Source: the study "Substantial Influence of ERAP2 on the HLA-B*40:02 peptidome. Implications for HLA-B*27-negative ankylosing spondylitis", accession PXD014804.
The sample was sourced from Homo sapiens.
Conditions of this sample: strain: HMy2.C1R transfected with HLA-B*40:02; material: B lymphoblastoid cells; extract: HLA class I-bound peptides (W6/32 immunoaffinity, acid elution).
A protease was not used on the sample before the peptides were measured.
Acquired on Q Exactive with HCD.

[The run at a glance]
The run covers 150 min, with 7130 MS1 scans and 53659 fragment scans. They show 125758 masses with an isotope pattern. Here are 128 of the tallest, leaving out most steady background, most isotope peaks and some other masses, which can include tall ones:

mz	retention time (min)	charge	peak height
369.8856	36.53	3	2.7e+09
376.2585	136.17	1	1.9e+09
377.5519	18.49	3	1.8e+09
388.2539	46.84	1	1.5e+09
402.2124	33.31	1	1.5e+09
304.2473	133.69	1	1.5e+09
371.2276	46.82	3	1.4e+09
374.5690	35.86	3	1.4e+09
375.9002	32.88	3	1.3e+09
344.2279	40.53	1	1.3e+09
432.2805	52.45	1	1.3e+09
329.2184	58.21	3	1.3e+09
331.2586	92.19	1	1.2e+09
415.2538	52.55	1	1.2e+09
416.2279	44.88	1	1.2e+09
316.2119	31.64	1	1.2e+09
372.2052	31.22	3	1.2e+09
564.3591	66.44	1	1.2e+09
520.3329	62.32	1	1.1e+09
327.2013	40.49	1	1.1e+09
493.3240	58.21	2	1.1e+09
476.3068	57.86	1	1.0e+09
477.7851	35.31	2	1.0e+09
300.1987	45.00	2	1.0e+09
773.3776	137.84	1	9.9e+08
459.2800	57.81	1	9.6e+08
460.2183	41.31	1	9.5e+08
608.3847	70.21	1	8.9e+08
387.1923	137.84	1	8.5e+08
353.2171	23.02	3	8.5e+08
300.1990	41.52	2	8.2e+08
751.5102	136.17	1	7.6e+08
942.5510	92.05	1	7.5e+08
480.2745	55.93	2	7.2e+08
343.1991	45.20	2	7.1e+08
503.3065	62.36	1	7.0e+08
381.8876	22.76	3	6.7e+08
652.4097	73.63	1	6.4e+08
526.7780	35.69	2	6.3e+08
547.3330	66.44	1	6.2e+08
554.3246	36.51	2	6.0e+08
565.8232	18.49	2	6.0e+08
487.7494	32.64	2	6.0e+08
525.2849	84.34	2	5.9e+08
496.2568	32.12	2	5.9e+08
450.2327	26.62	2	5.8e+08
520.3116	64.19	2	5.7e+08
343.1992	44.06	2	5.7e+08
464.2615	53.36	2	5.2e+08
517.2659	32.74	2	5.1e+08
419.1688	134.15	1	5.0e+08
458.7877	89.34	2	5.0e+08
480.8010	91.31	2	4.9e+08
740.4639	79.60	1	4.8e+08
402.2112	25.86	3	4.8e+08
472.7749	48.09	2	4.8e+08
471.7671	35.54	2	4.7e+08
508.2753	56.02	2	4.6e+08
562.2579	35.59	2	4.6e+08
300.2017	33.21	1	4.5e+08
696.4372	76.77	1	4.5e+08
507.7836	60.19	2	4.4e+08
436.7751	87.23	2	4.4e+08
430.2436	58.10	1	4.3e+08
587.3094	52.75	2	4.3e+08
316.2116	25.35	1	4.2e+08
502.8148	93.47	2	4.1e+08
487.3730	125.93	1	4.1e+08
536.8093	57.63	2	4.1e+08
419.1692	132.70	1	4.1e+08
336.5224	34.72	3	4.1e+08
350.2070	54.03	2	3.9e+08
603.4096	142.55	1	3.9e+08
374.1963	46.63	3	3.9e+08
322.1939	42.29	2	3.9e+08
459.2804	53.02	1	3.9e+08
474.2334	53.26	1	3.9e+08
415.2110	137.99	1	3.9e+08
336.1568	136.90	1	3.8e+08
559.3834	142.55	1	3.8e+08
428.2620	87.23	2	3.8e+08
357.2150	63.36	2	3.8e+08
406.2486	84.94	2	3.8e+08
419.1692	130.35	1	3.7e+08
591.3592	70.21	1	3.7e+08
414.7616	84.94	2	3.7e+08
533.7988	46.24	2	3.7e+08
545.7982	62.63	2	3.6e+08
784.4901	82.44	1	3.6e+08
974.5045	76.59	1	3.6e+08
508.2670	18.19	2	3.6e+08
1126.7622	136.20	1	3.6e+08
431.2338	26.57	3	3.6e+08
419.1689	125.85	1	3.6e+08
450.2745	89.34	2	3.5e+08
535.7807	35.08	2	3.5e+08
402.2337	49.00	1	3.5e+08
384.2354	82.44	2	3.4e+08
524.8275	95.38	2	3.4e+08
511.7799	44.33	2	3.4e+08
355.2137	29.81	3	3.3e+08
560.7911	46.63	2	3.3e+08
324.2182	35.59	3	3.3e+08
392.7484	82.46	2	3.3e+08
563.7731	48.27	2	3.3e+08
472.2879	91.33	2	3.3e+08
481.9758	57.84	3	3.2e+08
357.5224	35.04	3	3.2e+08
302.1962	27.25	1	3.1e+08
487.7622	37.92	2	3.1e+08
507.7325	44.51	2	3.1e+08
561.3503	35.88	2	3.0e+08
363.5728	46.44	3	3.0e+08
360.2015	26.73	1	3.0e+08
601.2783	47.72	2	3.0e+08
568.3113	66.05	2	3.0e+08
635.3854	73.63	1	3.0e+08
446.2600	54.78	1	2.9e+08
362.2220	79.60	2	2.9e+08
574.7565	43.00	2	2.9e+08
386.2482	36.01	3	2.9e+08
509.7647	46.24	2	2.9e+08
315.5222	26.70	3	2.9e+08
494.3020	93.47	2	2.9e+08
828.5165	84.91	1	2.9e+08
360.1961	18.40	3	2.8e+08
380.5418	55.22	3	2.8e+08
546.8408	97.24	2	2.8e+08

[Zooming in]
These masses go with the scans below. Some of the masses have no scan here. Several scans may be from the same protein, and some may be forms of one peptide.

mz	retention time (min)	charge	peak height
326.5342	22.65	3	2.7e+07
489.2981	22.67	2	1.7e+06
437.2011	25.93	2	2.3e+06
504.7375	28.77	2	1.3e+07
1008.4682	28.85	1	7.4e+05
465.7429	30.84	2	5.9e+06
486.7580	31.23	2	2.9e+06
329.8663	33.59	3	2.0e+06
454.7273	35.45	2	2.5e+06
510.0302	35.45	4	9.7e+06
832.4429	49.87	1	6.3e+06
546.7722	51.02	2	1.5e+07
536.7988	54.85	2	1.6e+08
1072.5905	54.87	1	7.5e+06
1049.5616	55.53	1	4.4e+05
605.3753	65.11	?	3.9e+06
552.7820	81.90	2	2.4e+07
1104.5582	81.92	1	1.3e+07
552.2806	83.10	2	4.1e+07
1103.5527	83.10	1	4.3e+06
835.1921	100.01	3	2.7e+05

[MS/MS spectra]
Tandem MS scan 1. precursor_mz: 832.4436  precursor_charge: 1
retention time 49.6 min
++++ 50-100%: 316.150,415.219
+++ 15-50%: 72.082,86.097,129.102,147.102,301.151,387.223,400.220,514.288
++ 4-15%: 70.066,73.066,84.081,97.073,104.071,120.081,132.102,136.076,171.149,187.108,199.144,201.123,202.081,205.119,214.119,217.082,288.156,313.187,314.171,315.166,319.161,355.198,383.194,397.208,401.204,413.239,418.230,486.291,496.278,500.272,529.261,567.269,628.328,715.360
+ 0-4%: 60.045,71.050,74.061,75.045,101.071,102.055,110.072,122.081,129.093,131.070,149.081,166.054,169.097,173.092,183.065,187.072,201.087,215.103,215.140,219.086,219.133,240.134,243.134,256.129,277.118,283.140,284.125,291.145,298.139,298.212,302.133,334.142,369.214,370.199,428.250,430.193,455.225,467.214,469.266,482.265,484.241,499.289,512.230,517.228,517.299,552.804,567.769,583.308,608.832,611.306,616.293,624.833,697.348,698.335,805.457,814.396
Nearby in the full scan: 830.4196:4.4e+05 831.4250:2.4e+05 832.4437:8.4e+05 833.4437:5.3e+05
Fragment ions: 60.045: a1 | 72.082: immonium V | 102.055: immonium E | 171.149: internal VV-CO | 187.108: y2-H2O | 199.144: internal VV | 202.081: internal NS | 205.119: y2 | 214.119: internal VN | 217.082: b2 | 288.156: a3 | 298.212: internal VVV | 301.151: y3-H2O | 313.187: internal VVN | 316.150: b3 | 319.161: y3 | 387.223: a4 | 397.208: b4-H2O | 400.220: y4-H2O | 401.204: y4-NH3 | 415.219: b4 | 418.230: y4 | 486.291: a5 | 496.278: b5-H2O | 499.289: y5-H2O | 500.272: y5-NH3 | 514.288: b5 | 517.299: y5 | 611.306: b6-NH3 | 628.328: b6 | 697.348: b7-H2O | 698.335: b7-NH3 | 715.360: b7
First choice: SEVVVNSV 50%; or TDVVVNSV 40%
Another sequence also explains some of the peaks.

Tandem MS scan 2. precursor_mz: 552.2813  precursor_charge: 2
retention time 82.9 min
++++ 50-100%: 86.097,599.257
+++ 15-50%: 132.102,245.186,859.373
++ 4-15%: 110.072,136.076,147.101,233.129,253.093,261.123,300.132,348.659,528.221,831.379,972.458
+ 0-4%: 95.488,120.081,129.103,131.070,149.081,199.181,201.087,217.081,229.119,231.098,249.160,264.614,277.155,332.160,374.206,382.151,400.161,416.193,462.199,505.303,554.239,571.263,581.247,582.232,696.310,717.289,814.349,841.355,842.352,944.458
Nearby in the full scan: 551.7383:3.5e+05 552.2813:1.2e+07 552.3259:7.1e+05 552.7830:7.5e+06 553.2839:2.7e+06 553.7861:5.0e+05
Fragment ions: 86.097: immonium L/I | 110.072: immonium H | 120.081: immonium F | 132.102: y1 | 136.076: immonium Y | 233.129: internal PY-CO | 245.186: y2 | 249.160: internal YL-CO | 253.093: b2 | 261.123: internal PY | 264.614: b4^2+ | 277.155: internal YL | 300.132: b5^2+ | 332.160: internal APY | 348.659: b6^2+ | 374.206: internal PYL | 382.151: b3-H2O | 400.161: b3 | 462.199: internal DFQA | 505.303: y4 | 528.221: b4 | 571.263: a5 | 581.247: b5-H2O | 582.232: b5-NH3 | 599.257: b5 | 696.310: b6 | 831.379: a7 | 842.352: b7-NH3 | 859.373: b7 | 944.458: a8 | 972.458: b8
First choice: HDFQAPYLL 99%
Source protein: MICOS complex subunit MIC10 (MICOS10, Q5TGZ0)

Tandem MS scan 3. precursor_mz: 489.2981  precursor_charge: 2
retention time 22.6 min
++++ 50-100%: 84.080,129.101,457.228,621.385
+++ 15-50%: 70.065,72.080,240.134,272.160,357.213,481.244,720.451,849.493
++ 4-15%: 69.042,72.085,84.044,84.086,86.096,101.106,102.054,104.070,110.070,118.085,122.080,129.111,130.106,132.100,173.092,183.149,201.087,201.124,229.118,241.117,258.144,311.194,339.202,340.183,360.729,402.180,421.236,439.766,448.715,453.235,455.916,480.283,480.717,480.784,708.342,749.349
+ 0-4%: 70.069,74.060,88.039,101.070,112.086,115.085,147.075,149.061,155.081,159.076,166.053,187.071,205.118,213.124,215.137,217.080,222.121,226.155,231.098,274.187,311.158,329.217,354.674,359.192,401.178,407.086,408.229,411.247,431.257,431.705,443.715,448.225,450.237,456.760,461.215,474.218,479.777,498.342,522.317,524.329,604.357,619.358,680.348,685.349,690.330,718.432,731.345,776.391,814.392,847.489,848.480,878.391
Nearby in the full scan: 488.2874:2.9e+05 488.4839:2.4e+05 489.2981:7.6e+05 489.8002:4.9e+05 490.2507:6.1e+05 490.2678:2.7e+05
Fragment ions: 70.065: immonium P | 72.080: immonium V | 84.044: immonium E-H2O | 84.080: immonium K-NH3 | 86.096: immonium L/I | 101.106: a1 | 102.054: immonium E | 110.070: immonium H | 112.086: immonium R-NH3 | 118.085: y1 | 240.134: b2-H2O | 241.117: b2-NH3 | 258.144: b2 | 274.187: y2 | 311.194: y5^2+ | 329.217: a3 | 339.202: b3-H2O | 340.183: b3-NH3 | 357.213: b3 | 360.729: y6^2+ | 411.247: y3 | 480.784: prec-NH3^2+ | 524.329: y4 | 604.357: y5-NH3 | 621.385: y5 | 720.451: y6 | 849.493: y7
First choice: KEVPIHRV 99%
Source protein: Staphylococcal nuclease domain-containing protein 1 (SND1, Q7KZF4)

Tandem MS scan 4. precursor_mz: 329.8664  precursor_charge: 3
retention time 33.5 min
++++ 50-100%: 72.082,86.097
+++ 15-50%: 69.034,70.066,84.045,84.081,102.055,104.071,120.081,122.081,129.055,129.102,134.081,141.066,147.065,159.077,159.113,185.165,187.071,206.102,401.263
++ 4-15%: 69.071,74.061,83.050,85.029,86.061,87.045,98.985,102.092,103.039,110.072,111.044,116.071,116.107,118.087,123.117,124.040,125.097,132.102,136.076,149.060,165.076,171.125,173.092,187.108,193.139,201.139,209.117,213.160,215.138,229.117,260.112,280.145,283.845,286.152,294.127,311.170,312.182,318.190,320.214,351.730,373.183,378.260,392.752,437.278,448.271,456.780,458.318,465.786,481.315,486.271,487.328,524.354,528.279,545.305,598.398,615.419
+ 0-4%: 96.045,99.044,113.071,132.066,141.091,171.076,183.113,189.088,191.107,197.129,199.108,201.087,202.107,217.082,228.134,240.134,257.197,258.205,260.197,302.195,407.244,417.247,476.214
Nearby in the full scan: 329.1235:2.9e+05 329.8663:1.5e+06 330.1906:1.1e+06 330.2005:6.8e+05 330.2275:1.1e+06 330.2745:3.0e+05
Fragment ions: 72.082: immonium V | 84.045: immonium E-H2O | 84.081: immonium K-NH3 | 86.097: immonium L/I | 102.055: immonium E | 118.087: y1 | 159.077: a2 | 187.071: b2 | 228.134: y2-H2O | 229.117: y2-NH3 | 392.752: y7-NH3^2+ | 401.263: y7^2+ | 456.780: y8-H2O^2+ | 465.786: y8^2+ | 487.328: y4 | 598.398: y5-NH3 | 615.419: y5
First choice: GESVKKIQV 98%
Source protein: Cell growth-regulating nucleolar protein (LYAR, Q9NX58)

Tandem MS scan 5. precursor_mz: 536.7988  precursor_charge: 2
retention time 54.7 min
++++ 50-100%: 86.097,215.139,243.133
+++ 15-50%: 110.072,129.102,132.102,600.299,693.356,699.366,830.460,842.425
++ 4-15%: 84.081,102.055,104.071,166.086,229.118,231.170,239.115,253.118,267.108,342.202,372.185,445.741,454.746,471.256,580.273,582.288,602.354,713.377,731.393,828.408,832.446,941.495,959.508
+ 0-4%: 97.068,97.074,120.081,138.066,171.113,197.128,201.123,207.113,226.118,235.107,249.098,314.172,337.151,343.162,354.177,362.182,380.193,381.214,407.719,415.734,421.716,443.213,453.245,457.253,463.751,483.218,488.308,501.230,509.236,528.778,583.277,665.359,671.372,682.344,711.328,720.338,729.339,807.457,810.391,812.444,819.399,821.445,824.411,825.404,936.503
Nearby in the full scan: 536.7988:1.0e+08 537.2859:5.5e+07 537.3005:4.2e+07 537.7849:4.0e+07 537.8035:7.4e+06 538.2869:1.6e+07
Fragment ions: 84.081: immonium K-NH3 | 86.097: immonium L/I | 102.055: immonium E | 132.102: y1 | 201.123: internal EV-CO | 215.139: a2 | 229.118: internal EV | 231.170: y2 | 243.133: b2 | 342.202: b3 | 343.162: internal VEN | 354.177: internal ENK-H2O | 372.185: internal ENK | 415.734: y7^2+ | 421.716: b7^2+ | 471.256: b8^2+ | 488.308: y4 | 501.230: internal ENKE | 602.354: y5 | 713.377: b6 | 731.393: y6 | 812.444: y7-H2O | 824.411: b7-H2O | 825.404: b7-NH3 | 830.460: y7 | 842.425: b7 | 941.495: b8 | 959.508: y8
First choice: IEVENKEVL 99%
Source protein: Protein mono-ADP-ribosyltransferase PARP14 (PARP14, Q460N5)
Likely co-fragmented peptide: HEIEALKSF, charge 2, m/z 537.28; its peaks: 166.086: y1 | 253.118: y2 | 267.108: b2 | 380.193: b3 | 381.214: y3 | 509.236: b4 | 580.273: b5 | 693.356: b6 | 807.457: y7 | 936.503: y8

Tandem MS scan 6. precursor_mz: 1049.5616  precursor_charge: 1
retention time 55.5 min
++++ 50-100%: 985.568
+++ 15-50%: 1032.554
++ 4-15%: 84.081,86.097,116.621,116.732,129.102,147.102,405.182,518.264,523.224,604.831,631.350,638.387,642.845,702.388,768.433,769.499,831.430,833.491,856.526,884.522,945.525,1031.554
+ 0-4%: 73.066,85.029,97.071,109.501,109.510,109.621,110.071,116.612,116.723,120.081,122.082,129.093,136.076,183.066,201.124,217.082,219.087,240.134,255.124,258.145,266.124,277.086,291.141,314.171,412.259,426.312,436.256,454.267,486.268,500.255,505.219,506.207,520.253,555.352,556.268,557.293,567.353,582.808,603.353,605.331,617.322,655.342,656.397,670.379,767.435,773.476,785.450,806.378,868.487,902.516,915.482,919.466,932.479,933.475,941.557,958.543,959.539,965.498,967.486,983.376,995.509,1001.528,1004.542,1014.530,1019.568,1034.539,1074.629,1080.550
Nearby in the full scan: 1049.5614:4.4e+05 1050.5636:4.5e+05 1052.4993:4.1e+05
Fragment ions: 84.081: immonium K-NH3 | 86.097: immonium L/I | 201.124: y2-H2O | 277.086: b2 | 405.182: b3 | 454.267: b4-CH4SO | 500.255: b4-H2O | 518.264: b4 | 567.353: b5-CH4SO | 603.353: a5 | 631.350: b5 | 638.387: b6-CH4SO | 702.388: b6 | 767.435: b7-CH4SO | 773.476: y7 | 831.430: b7 | 884.522: y8-H2O | 902.516: y8 | 932.479: b8 | 1031.554: prec-H2O
First choice: M[+15.9949]EKLLAETV 90%
Source protein: Extended synaptotagmin-1 (ESYT1, Q9BSJ8)

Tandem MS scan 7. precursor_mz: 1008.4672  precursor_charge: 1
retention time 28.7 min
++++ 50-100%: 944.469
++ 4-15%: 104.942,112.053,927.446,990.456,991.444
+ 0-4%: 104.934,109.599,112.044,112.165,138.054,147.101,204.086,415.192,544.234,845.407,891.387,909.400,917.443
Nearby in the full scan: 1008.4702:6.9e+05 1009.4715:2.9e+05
Fragment ions: 415.192: b3 | 544.234: b4 | 891.387: b7 | 944.469: prec-CH4SO | 990.456: prec-H2O | 991.444: prec-NH3
First choice: REEEM[+15.9949]TVV 90%
Source protein: Beta-catenin-like protein 1 (CTNNBL1, Q8WYA6)

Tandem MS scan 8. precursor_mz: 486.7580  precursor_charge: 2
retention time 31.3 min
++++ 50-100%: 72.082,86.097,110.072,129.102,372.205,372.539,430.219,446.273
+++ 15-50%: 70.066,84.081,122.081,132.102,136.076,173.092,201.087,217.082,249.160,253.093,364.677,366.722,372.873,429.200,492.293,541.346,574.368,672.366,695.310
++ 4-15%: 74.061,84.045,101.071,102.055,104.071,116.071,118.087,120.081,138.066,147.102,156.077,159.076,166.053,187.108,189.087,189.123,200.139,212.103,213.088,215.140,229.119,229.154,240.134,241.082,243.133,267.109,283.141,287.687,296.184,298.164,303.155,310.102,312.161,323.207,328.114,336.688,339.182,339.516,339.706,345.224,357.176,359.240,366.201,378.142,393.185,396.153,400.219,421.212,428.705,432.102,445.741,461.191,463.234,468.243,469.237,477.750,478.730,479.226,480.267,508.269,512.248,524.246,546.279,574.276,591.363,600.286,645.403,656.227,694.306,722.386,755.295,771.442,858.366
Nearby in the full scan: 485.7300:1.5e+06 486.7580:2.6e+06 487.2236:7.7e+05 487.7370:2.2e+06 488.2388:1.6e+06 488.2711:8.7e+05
Fragment ions: 84.045: a1 | 84.081: immonium K-NH3 | 86.097: immonium L/I | 101.071: immonium Q | 102.055: immonium E | 132.102: y1 | 213.088: a2 | 241.082: b2 | 287.687: y5^2+ | 310.102: b3-H2O | 323.207: y6^2+ | 328.114: b3 | 359.240: y3 | 366.722: y7^2+ | 421.212: b8^2+ | 446.273: y4 | 477.750: prec-H2O^2+ | 574.368: y5 | 645.403: y6
First choice: [-17.0265]-QESAKSARL 99%
Source protein: Staphylococcal nuclease domain-containing protein 1 (SND1, Q7KZF4)

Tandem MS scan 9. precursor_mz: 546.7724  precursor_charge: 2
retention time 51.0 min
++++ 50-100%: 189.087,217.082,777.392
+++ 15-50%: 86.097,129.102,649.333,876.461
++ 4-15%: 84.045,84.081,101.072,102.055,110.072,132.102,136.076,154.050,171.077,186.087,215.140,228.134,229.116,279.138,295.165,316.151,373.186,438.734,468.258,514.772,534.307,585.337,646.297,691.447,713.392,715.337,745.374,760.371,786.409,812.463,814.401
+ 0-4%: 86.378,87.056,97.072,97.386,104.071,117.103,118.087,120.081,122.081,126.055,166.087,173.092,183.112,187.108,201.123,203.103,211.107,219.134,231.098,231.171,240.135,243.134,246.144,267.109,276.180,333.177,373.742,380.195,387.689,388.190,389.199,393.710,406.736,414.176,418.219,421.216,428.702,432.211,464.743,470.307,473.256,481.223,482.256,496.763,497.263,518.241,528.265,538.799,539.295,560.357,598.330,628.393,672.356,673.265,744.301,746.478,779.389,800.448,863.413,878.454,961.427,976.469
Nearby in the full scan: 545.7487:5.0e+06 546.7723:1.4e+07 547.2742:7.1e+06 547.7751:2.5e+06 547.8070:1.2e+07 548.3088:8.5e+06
Fragment ions: 84.045: immonium E-H2O | 86.097: immonium L/I | 101.072: immonium Q | 102.055: immonium E | 132.102: y1 | 189.087: a2 | 201.123: internal EV-CO | 211.107: internal EV-H2O | 215.140: y2-CH4SO | 217.082: b2 | 228.134: internal VQ | 229.116: internal EV | 279.138: y2 | 316.151: b3 | 380.195: y6-H2O^2+ | 389.199: y6^2+ | 406.736: y7-CH4SO^2+ | 438.734: y7^2+ | 470.307: y4-CH4SO | 481.223: b8^2+ | 514.772: prec-CH4SO^2+ | 518.241: internal DRVM[+15.9949] | 534.307: y4 | 585.337: y5-CH4SO | 649.333: y5 | 713.392: y6-CH4SO | 715.337: b6 | 760.371: y6-NH3 | 777.392: y6 | 786.409: a7 | 812.463: y7-CH4SO | 814.401: b7 | 876.461: y7
First choice: SEVQDRVM[+15.9949]L 99%
Source protein: Protein yippee-like 5 (YPEL5, P62699)

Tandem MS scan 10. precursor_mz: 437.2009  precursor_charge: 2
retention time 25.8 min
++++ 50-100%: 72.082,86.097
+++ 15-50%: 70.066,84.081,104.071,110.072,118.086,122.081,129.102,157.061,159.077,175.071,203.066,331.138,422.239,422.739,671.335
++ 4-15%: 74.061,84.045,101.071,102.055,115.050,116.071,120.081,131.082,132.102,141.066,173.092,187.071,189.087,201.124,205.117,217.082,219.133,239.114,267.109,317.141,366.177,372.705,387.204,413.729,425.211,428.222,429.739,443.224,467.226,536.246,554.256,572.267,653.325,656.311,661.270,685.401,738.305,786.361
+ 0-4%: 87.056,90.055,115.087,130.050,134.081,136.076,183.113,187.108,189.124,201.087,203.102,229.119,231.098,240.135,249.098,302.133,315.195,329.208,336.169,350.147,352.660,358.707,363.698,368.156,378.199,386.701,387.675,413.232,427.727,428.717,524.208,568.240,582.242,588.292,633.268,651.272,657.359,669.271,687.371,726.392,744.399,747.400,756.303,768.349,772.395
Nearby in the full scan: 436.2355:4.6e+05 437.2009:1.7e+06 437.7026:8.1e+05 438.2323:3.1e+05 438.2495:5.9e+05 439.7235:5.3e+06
Fragment ions: 72.082: immonium V | 74.061: immonium T | 84.045: immonium E-H2O | 102.055: immonium E | 110.072: immonium H | 118.086: y1 | 175.071: a2 | 187.108: y2-H2O | 203.066: b2 | 205.117: y2 | 302.133: b3 | 336.169: y6^2+ | 350.147: internal EHT-H2O | 366.177: internal VEH | 368.156: internal EHT | 425.211: y4-H2O | 443.224: y4 | 467.226: internal VEHT | 554.256: y5-H2O | 568.240: b5 | 572.267: y5 | 651.272: b6-H2O | 653.325: y6-H2O | 671.335: y6 | 738.305: b7-H2O | 756.303: b7 | 768.349: y7-H2O | 786.361: y7
First choice: SDVEHTSV 99%
Source protein: TM2 domain-containing protein 2 (TM2D2, Q9BX73)

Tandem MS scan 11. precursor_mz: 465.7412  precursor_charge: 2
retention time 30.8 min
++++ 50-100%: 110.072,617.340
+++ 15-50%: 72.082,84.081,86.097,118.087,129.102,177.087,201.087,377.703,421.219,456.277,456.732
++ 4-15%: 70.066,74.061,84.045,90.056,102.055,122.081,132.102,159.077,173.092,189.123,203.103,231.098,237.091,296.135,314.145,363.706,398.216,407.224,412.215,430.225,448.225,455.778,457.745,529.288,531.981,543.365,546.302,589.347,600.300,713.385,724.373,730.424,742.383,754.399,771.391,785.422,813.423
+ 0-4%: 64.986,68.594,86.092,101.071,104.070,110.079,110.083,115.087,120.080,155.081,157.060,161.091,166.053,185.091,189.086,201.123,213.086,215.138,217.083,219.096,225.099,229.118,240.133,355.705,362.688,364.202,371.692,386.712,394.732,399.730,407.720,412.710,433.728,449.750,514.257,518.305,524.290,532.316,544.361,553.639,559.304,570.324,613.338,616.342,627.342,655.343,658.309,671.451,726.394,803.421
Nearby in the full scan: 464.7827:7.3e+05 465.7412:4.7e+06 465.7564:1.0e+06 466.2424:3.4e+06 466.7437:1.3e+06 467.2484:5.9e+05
Fragment ions: 84.045: immonium E-H2O | 86.097: immonium L/I | 90.056: y1 | 102.055: immonium E | 110.072: immonium H | 120.080: immonium F | 159.077: y2-H2O | 177.087: y2 | 225.099: internal HS | 296.135: y3-H2O | 314.145: y3 | 377.703: b6^2+ | 412.215: b7-H2O^2+ | 412.710: b7-NH3^2+ | 421.219: b7^2+ | 518.305: a4 | 546.302: b4 | 589.347: a5 | 617.340: b5 | 754.399: b6
First choice: REFLAHSA 90%
Source protein: THO complex subunit 3 (THOC3, Q96J01)

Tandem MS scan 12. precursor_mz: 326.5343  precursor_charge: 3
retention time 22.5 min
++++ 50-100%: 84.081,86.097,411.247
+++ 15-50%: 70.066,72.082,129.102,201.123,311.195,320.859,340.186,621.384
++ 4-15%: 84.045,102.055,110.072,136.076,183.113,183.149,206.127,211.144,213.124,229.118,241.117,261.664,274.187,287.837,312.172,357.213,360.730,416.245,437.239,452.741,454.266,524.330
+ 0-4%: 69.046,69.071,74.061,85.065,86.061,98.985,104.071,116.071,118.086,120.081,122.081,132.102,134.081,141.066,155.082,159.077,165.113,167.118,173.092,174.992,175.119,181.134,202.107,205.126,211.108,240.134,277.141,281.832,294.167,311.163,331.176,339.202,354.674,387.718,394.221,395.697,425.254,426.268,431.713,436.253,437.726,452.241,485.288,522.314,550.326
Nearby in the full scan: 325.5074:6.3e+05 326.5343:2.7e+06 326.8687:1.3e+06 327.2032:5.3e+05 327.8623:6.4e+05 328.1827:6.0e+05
The same neutral mass as scan 3, in a different charge state and at about the same time. The peaks in common include scan 3's b3, y1, y2, y3, y4, y5, y5^2+ and y6^2+.
Fragment ions: 70.066: immonium P | 72.082: immonium V | 84.045: immonium E-H2O | 84.081: immonium K-NH3 | 86.097: immonium L/I | 102.055: immonium E | 110.072: immonium H | 118.086: y1 | 183.149: internal PI-CO | 201.123: internal EV-CO | 206.127: y3^2+ | 211.108: internal EV-H2O | 211.144: internal PI | 229.118: internal EV | 240.134: b2-H2O | 241.117: b2-NH3 | 274.187: y2 | 294.167: internal HR | 311.195: y5^2+ | 320.859: prec-NH3^3+ | 339.202: b3-H2O | 340.186: b3-NH3 | 357.213: b3 | 360.730: y6^2+ | 394.221: y3-NH3 | 411.247: y3 | 416.245: y7-H2O^2+ | 425.254: y7^2+ | 426.268: a4 | 436.253: b4-H2O | 437.239: b4-NH3 | 454.266: b4 | 524.330: y4 | 550.326: b5-NH3 | 621.384: y5
First choice: KEVPIHRV 99%
Source protein: Staphylococcal nuclease domain-containing protein 1 (SND1, Q7KZF4)

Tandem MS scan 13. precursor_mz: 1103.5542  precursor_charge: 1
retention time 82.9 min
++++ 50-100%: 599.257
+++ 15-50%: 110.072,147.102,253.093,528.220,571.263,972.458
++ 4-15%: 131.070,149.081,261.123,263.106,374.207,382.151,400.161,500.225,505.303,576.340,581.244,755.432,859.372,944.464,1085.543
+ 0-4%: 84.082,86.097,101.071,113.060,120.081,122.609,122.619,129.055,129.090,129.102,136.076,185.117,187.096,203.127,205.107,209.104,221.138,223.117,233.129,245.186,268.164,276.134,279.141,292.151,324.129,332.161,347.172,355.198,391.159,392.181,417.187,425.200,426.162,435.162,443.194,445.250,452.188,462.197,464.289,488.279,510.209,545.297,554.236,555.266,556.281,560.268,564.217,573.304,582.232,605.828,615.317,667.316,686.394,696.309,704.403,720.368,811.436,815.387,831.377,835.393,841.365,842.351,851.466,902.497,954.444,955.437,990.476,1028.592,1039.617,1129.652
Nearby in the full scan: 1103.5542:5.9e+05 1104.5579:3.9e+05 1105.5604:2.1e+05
Same neutral mass as scan 2, in a different charge state and at about the same time. Shared peaks include scan 2's b3, b4, b5, b6, b7, b8, y2 and y4.
Fragment ions: 86.097: immonium L/I | 101.071: immonium Q | 110.072: immonium H | 120.081: immonium F | 136.076: immonium Y | 233.129: internal PY-CO | 245.186: y2 | 253.093: b2 | 261.123: internal PY | 276.134: internal FQ | 332.161: internal APY | 347.172: internal FQA | 374.207: internal PYL | 391.159: internal DFQ | 400.161: b3 | 462.197: internal DFQA | 500.225: a4 | 505.303: y4 | 510.209: b4-H2O | 528.220: b4 | 571.263: a5 | 576.340: y5 | 581.244: b5-H2O | 582.232: b5-NH3 | 599.257: b5 | 696.309: b6 | 704.403: y6 | 831.377: a7 | 841.365: b7-H2O | 842.351: b7-NH3 | 851.466: y7 | 859.372: b7 | 944.464: a8 | 954.444: b8-H2O | 955.437: b8-NH3 | 972.458: b8 | 1085.543: prec-H2O
First choice: HDFQAPYLL 99%
Source protein: MICOS complex subunit MIC10 (MICOS10, Q5TGZ0)

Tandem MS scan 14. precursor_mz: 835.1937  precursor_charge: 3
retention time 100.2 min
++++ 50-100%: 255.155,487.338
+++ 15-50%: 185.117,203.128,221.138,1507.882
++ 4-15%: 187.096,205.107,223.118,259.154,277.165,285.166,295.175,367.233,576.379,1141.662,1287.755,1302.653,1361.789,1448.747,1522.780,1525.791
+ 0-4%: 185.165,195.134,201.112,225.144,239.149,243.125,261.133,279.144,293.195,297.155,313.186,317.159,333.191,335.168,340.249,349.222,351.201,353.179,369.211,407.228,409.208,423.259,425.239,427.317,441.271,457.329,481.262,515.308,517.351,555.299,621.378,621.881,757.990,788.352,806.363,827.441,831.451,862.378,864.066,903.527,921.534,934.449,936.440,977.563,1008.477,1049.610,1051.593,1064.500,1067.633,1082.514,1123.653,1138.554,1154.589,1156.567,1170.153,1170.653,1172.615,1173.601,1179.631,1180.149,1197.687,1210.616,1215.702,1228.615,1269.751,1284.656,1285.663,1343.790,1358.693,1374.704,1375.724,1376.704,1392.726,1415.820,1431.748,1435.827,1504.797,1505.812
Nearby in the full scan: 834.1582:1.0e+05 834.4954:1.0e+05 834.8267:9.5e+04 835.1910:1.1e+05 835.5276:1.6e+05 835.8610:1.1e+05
Fragment ions: nothing assigned
First choice: no reliable match

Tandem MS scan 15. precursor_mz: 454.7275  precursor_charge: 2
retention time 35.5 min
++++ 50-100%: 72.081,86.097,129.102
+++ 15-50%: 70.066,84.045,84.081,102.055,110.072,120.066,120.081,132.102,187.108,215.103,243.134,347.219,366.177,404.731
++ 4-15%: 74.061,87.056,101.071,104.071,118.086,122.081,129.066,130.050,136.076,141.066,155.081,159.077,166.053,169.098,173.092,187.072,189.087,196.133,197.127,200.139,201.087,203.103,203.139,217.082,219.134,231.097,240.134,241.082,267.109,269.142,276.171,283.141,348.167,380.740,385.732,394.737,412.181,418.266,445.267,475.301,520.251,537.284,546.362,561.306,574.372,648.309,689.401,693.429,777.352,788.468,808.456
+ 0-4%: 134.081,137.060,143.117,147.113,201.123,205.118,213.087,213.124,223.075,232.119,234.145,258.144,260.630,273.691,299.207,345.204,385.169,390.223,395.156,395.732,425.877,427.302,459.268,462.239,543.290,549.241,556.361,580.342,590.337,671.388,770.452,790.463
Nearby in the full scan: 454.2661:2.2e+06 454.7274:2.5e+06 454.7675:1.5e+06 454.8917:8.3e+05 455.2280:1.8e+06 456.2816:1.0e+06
Fragment ions: 70.066: immonium P | 72.081: immonium V | 84.045: immonium E-H2O | 86.097: immonium L/I | 101.071: immonium Q | 102.055: immonium E | 110.072: immonium H | 132.102: y1 | 232.119: b4^2+ | 243.134: y2-H2O | 260.630: b5^2+ | 267.109: b2 | 283.141: internal PGQ | 348.167: b3-H2O | 366.177: b3 | 412.181: internal PGQE | 520.251: b5 | 648.309: b6 | 777.352: b7
First choice: HEVPGQEI 80%
Source protein: Extended synaptotagmin-1 (ESYT1, Q9BSJ8), if the peptide is right

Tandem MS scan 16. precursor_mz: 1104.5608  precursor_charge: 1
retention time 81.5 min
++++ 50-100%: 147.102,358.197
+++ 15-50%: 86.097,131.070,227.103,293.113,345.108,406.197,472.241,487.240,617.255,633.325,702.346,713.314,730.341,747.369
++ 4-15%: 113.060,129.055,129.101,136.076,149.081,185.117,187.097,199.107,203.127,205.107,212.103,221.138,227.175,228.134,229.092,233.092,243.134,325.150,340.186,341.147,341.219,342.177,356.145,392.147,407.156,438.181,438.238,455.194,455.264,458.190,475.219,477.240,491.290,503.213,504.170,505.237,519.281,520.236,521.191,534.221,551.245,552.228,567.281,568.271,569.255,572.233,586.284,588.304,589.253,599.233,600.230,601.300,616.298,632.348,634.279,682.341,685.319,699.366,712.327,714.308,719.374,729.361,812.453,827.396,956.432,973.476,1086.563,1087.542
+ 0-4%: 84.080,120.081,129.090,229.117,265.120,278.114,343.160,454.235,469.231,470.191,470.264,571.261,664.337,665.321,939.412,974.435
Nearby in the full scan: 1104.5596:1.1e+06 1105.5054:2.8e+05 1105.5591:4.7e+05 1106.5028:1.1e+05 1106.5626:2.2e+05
Fragment ions: 86.097: immonium L/I | 136.076: immonium Y | 199.107: internal PE-CO | 212.103: internal NP | 227.103: internal PE | 227.175: internal IL | 228.134: internal LN | 229.092: internal NN | 243.134: y2-H2O | 265.120: a2 | 293.113: b2 | 340.186: y3-H2O | 341.147: internal NPE | 341.219: internal ILN | 342.177: internal LNN | 358.197: y3 | 406.197: b3 | 454.235: y4-H2O | 455.264: internal ILNN | 470.264: internal EILN | 472.241: y4 | 491.290: a4 | 519.281: b4 | 568.271: y5-H2O | 569.255: y5-NH3 | 586.284: y5 | 616.298: b5-NH3 | 633.325: b5 | 682.341: y6-NH3 | 699.366: y6 | 719.374: a6 | 729.361: b6-H2O | 730.341: b6-NH3 | 747.369: b6 | 812.453: y7 | 827.396: b7-NH3 | 956.432: b8-NH3 | 973.476: b8 | 1087.542: prec-NH3
First choice: YEILNNPEL 99%
Source protein: 14-3-3 protein theta (YWHAQ, P27348)

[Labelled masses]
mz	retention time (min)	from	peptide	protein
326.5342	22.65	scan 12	KEVPIHRV	SND1
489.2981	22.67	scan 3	KEVPIHRV	SND1
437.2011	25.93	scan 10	SDVEHTSV	TM2D2
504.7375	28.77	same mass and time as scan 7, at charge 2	REEEM[+15.9949]TVV	CTNNBL1
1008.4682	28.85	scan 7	REEEM[+15.9949]TVV	CTNNBL1
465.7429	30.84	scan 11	REFLAHSA	THOC3
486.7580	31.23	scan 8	[-17.0265]-QESAKSARL	SND1
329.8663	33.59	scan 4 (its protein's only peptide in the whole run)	GESVKKIQV	LYAR (rests on one peptide)
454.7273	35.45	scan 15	HEVPGQEI (uncertain)	ESYT1, if the peptide is right
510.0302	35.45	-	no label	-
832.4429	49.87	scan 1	SEVVVNSV (only a guess)	-
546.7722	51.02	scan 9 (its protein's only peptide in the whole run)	SEVQDRVM[+15.9949]L	YPEL5 (rests on one peptide)
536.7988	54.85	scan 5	IEVENKEVL	PARP14
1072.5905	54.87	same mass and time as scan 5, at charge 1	IEVENKEVL	PARP14
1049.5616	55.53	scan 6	M[+15.9949]EKLLAETV	ESYT1
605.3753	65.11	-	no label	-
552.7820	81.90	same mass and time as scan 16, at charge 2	YEILNNPEL	YWHAQ
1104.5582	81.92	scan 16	YEILNNPEL	YWHAQ
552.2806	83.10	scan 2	HDFQAPYLL	MICOS10
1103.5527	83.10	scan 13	HDFQAPYLL	MICOS10
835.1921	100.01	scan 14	no label	-

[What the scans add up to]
- Scans 3, 8 and 12: 2 peptides of Staphylococcal nuclease domain-containing protein 1 (SND1, Q7KZF4). These scans cover residues 497-504 and 882-890 of its 910 residues.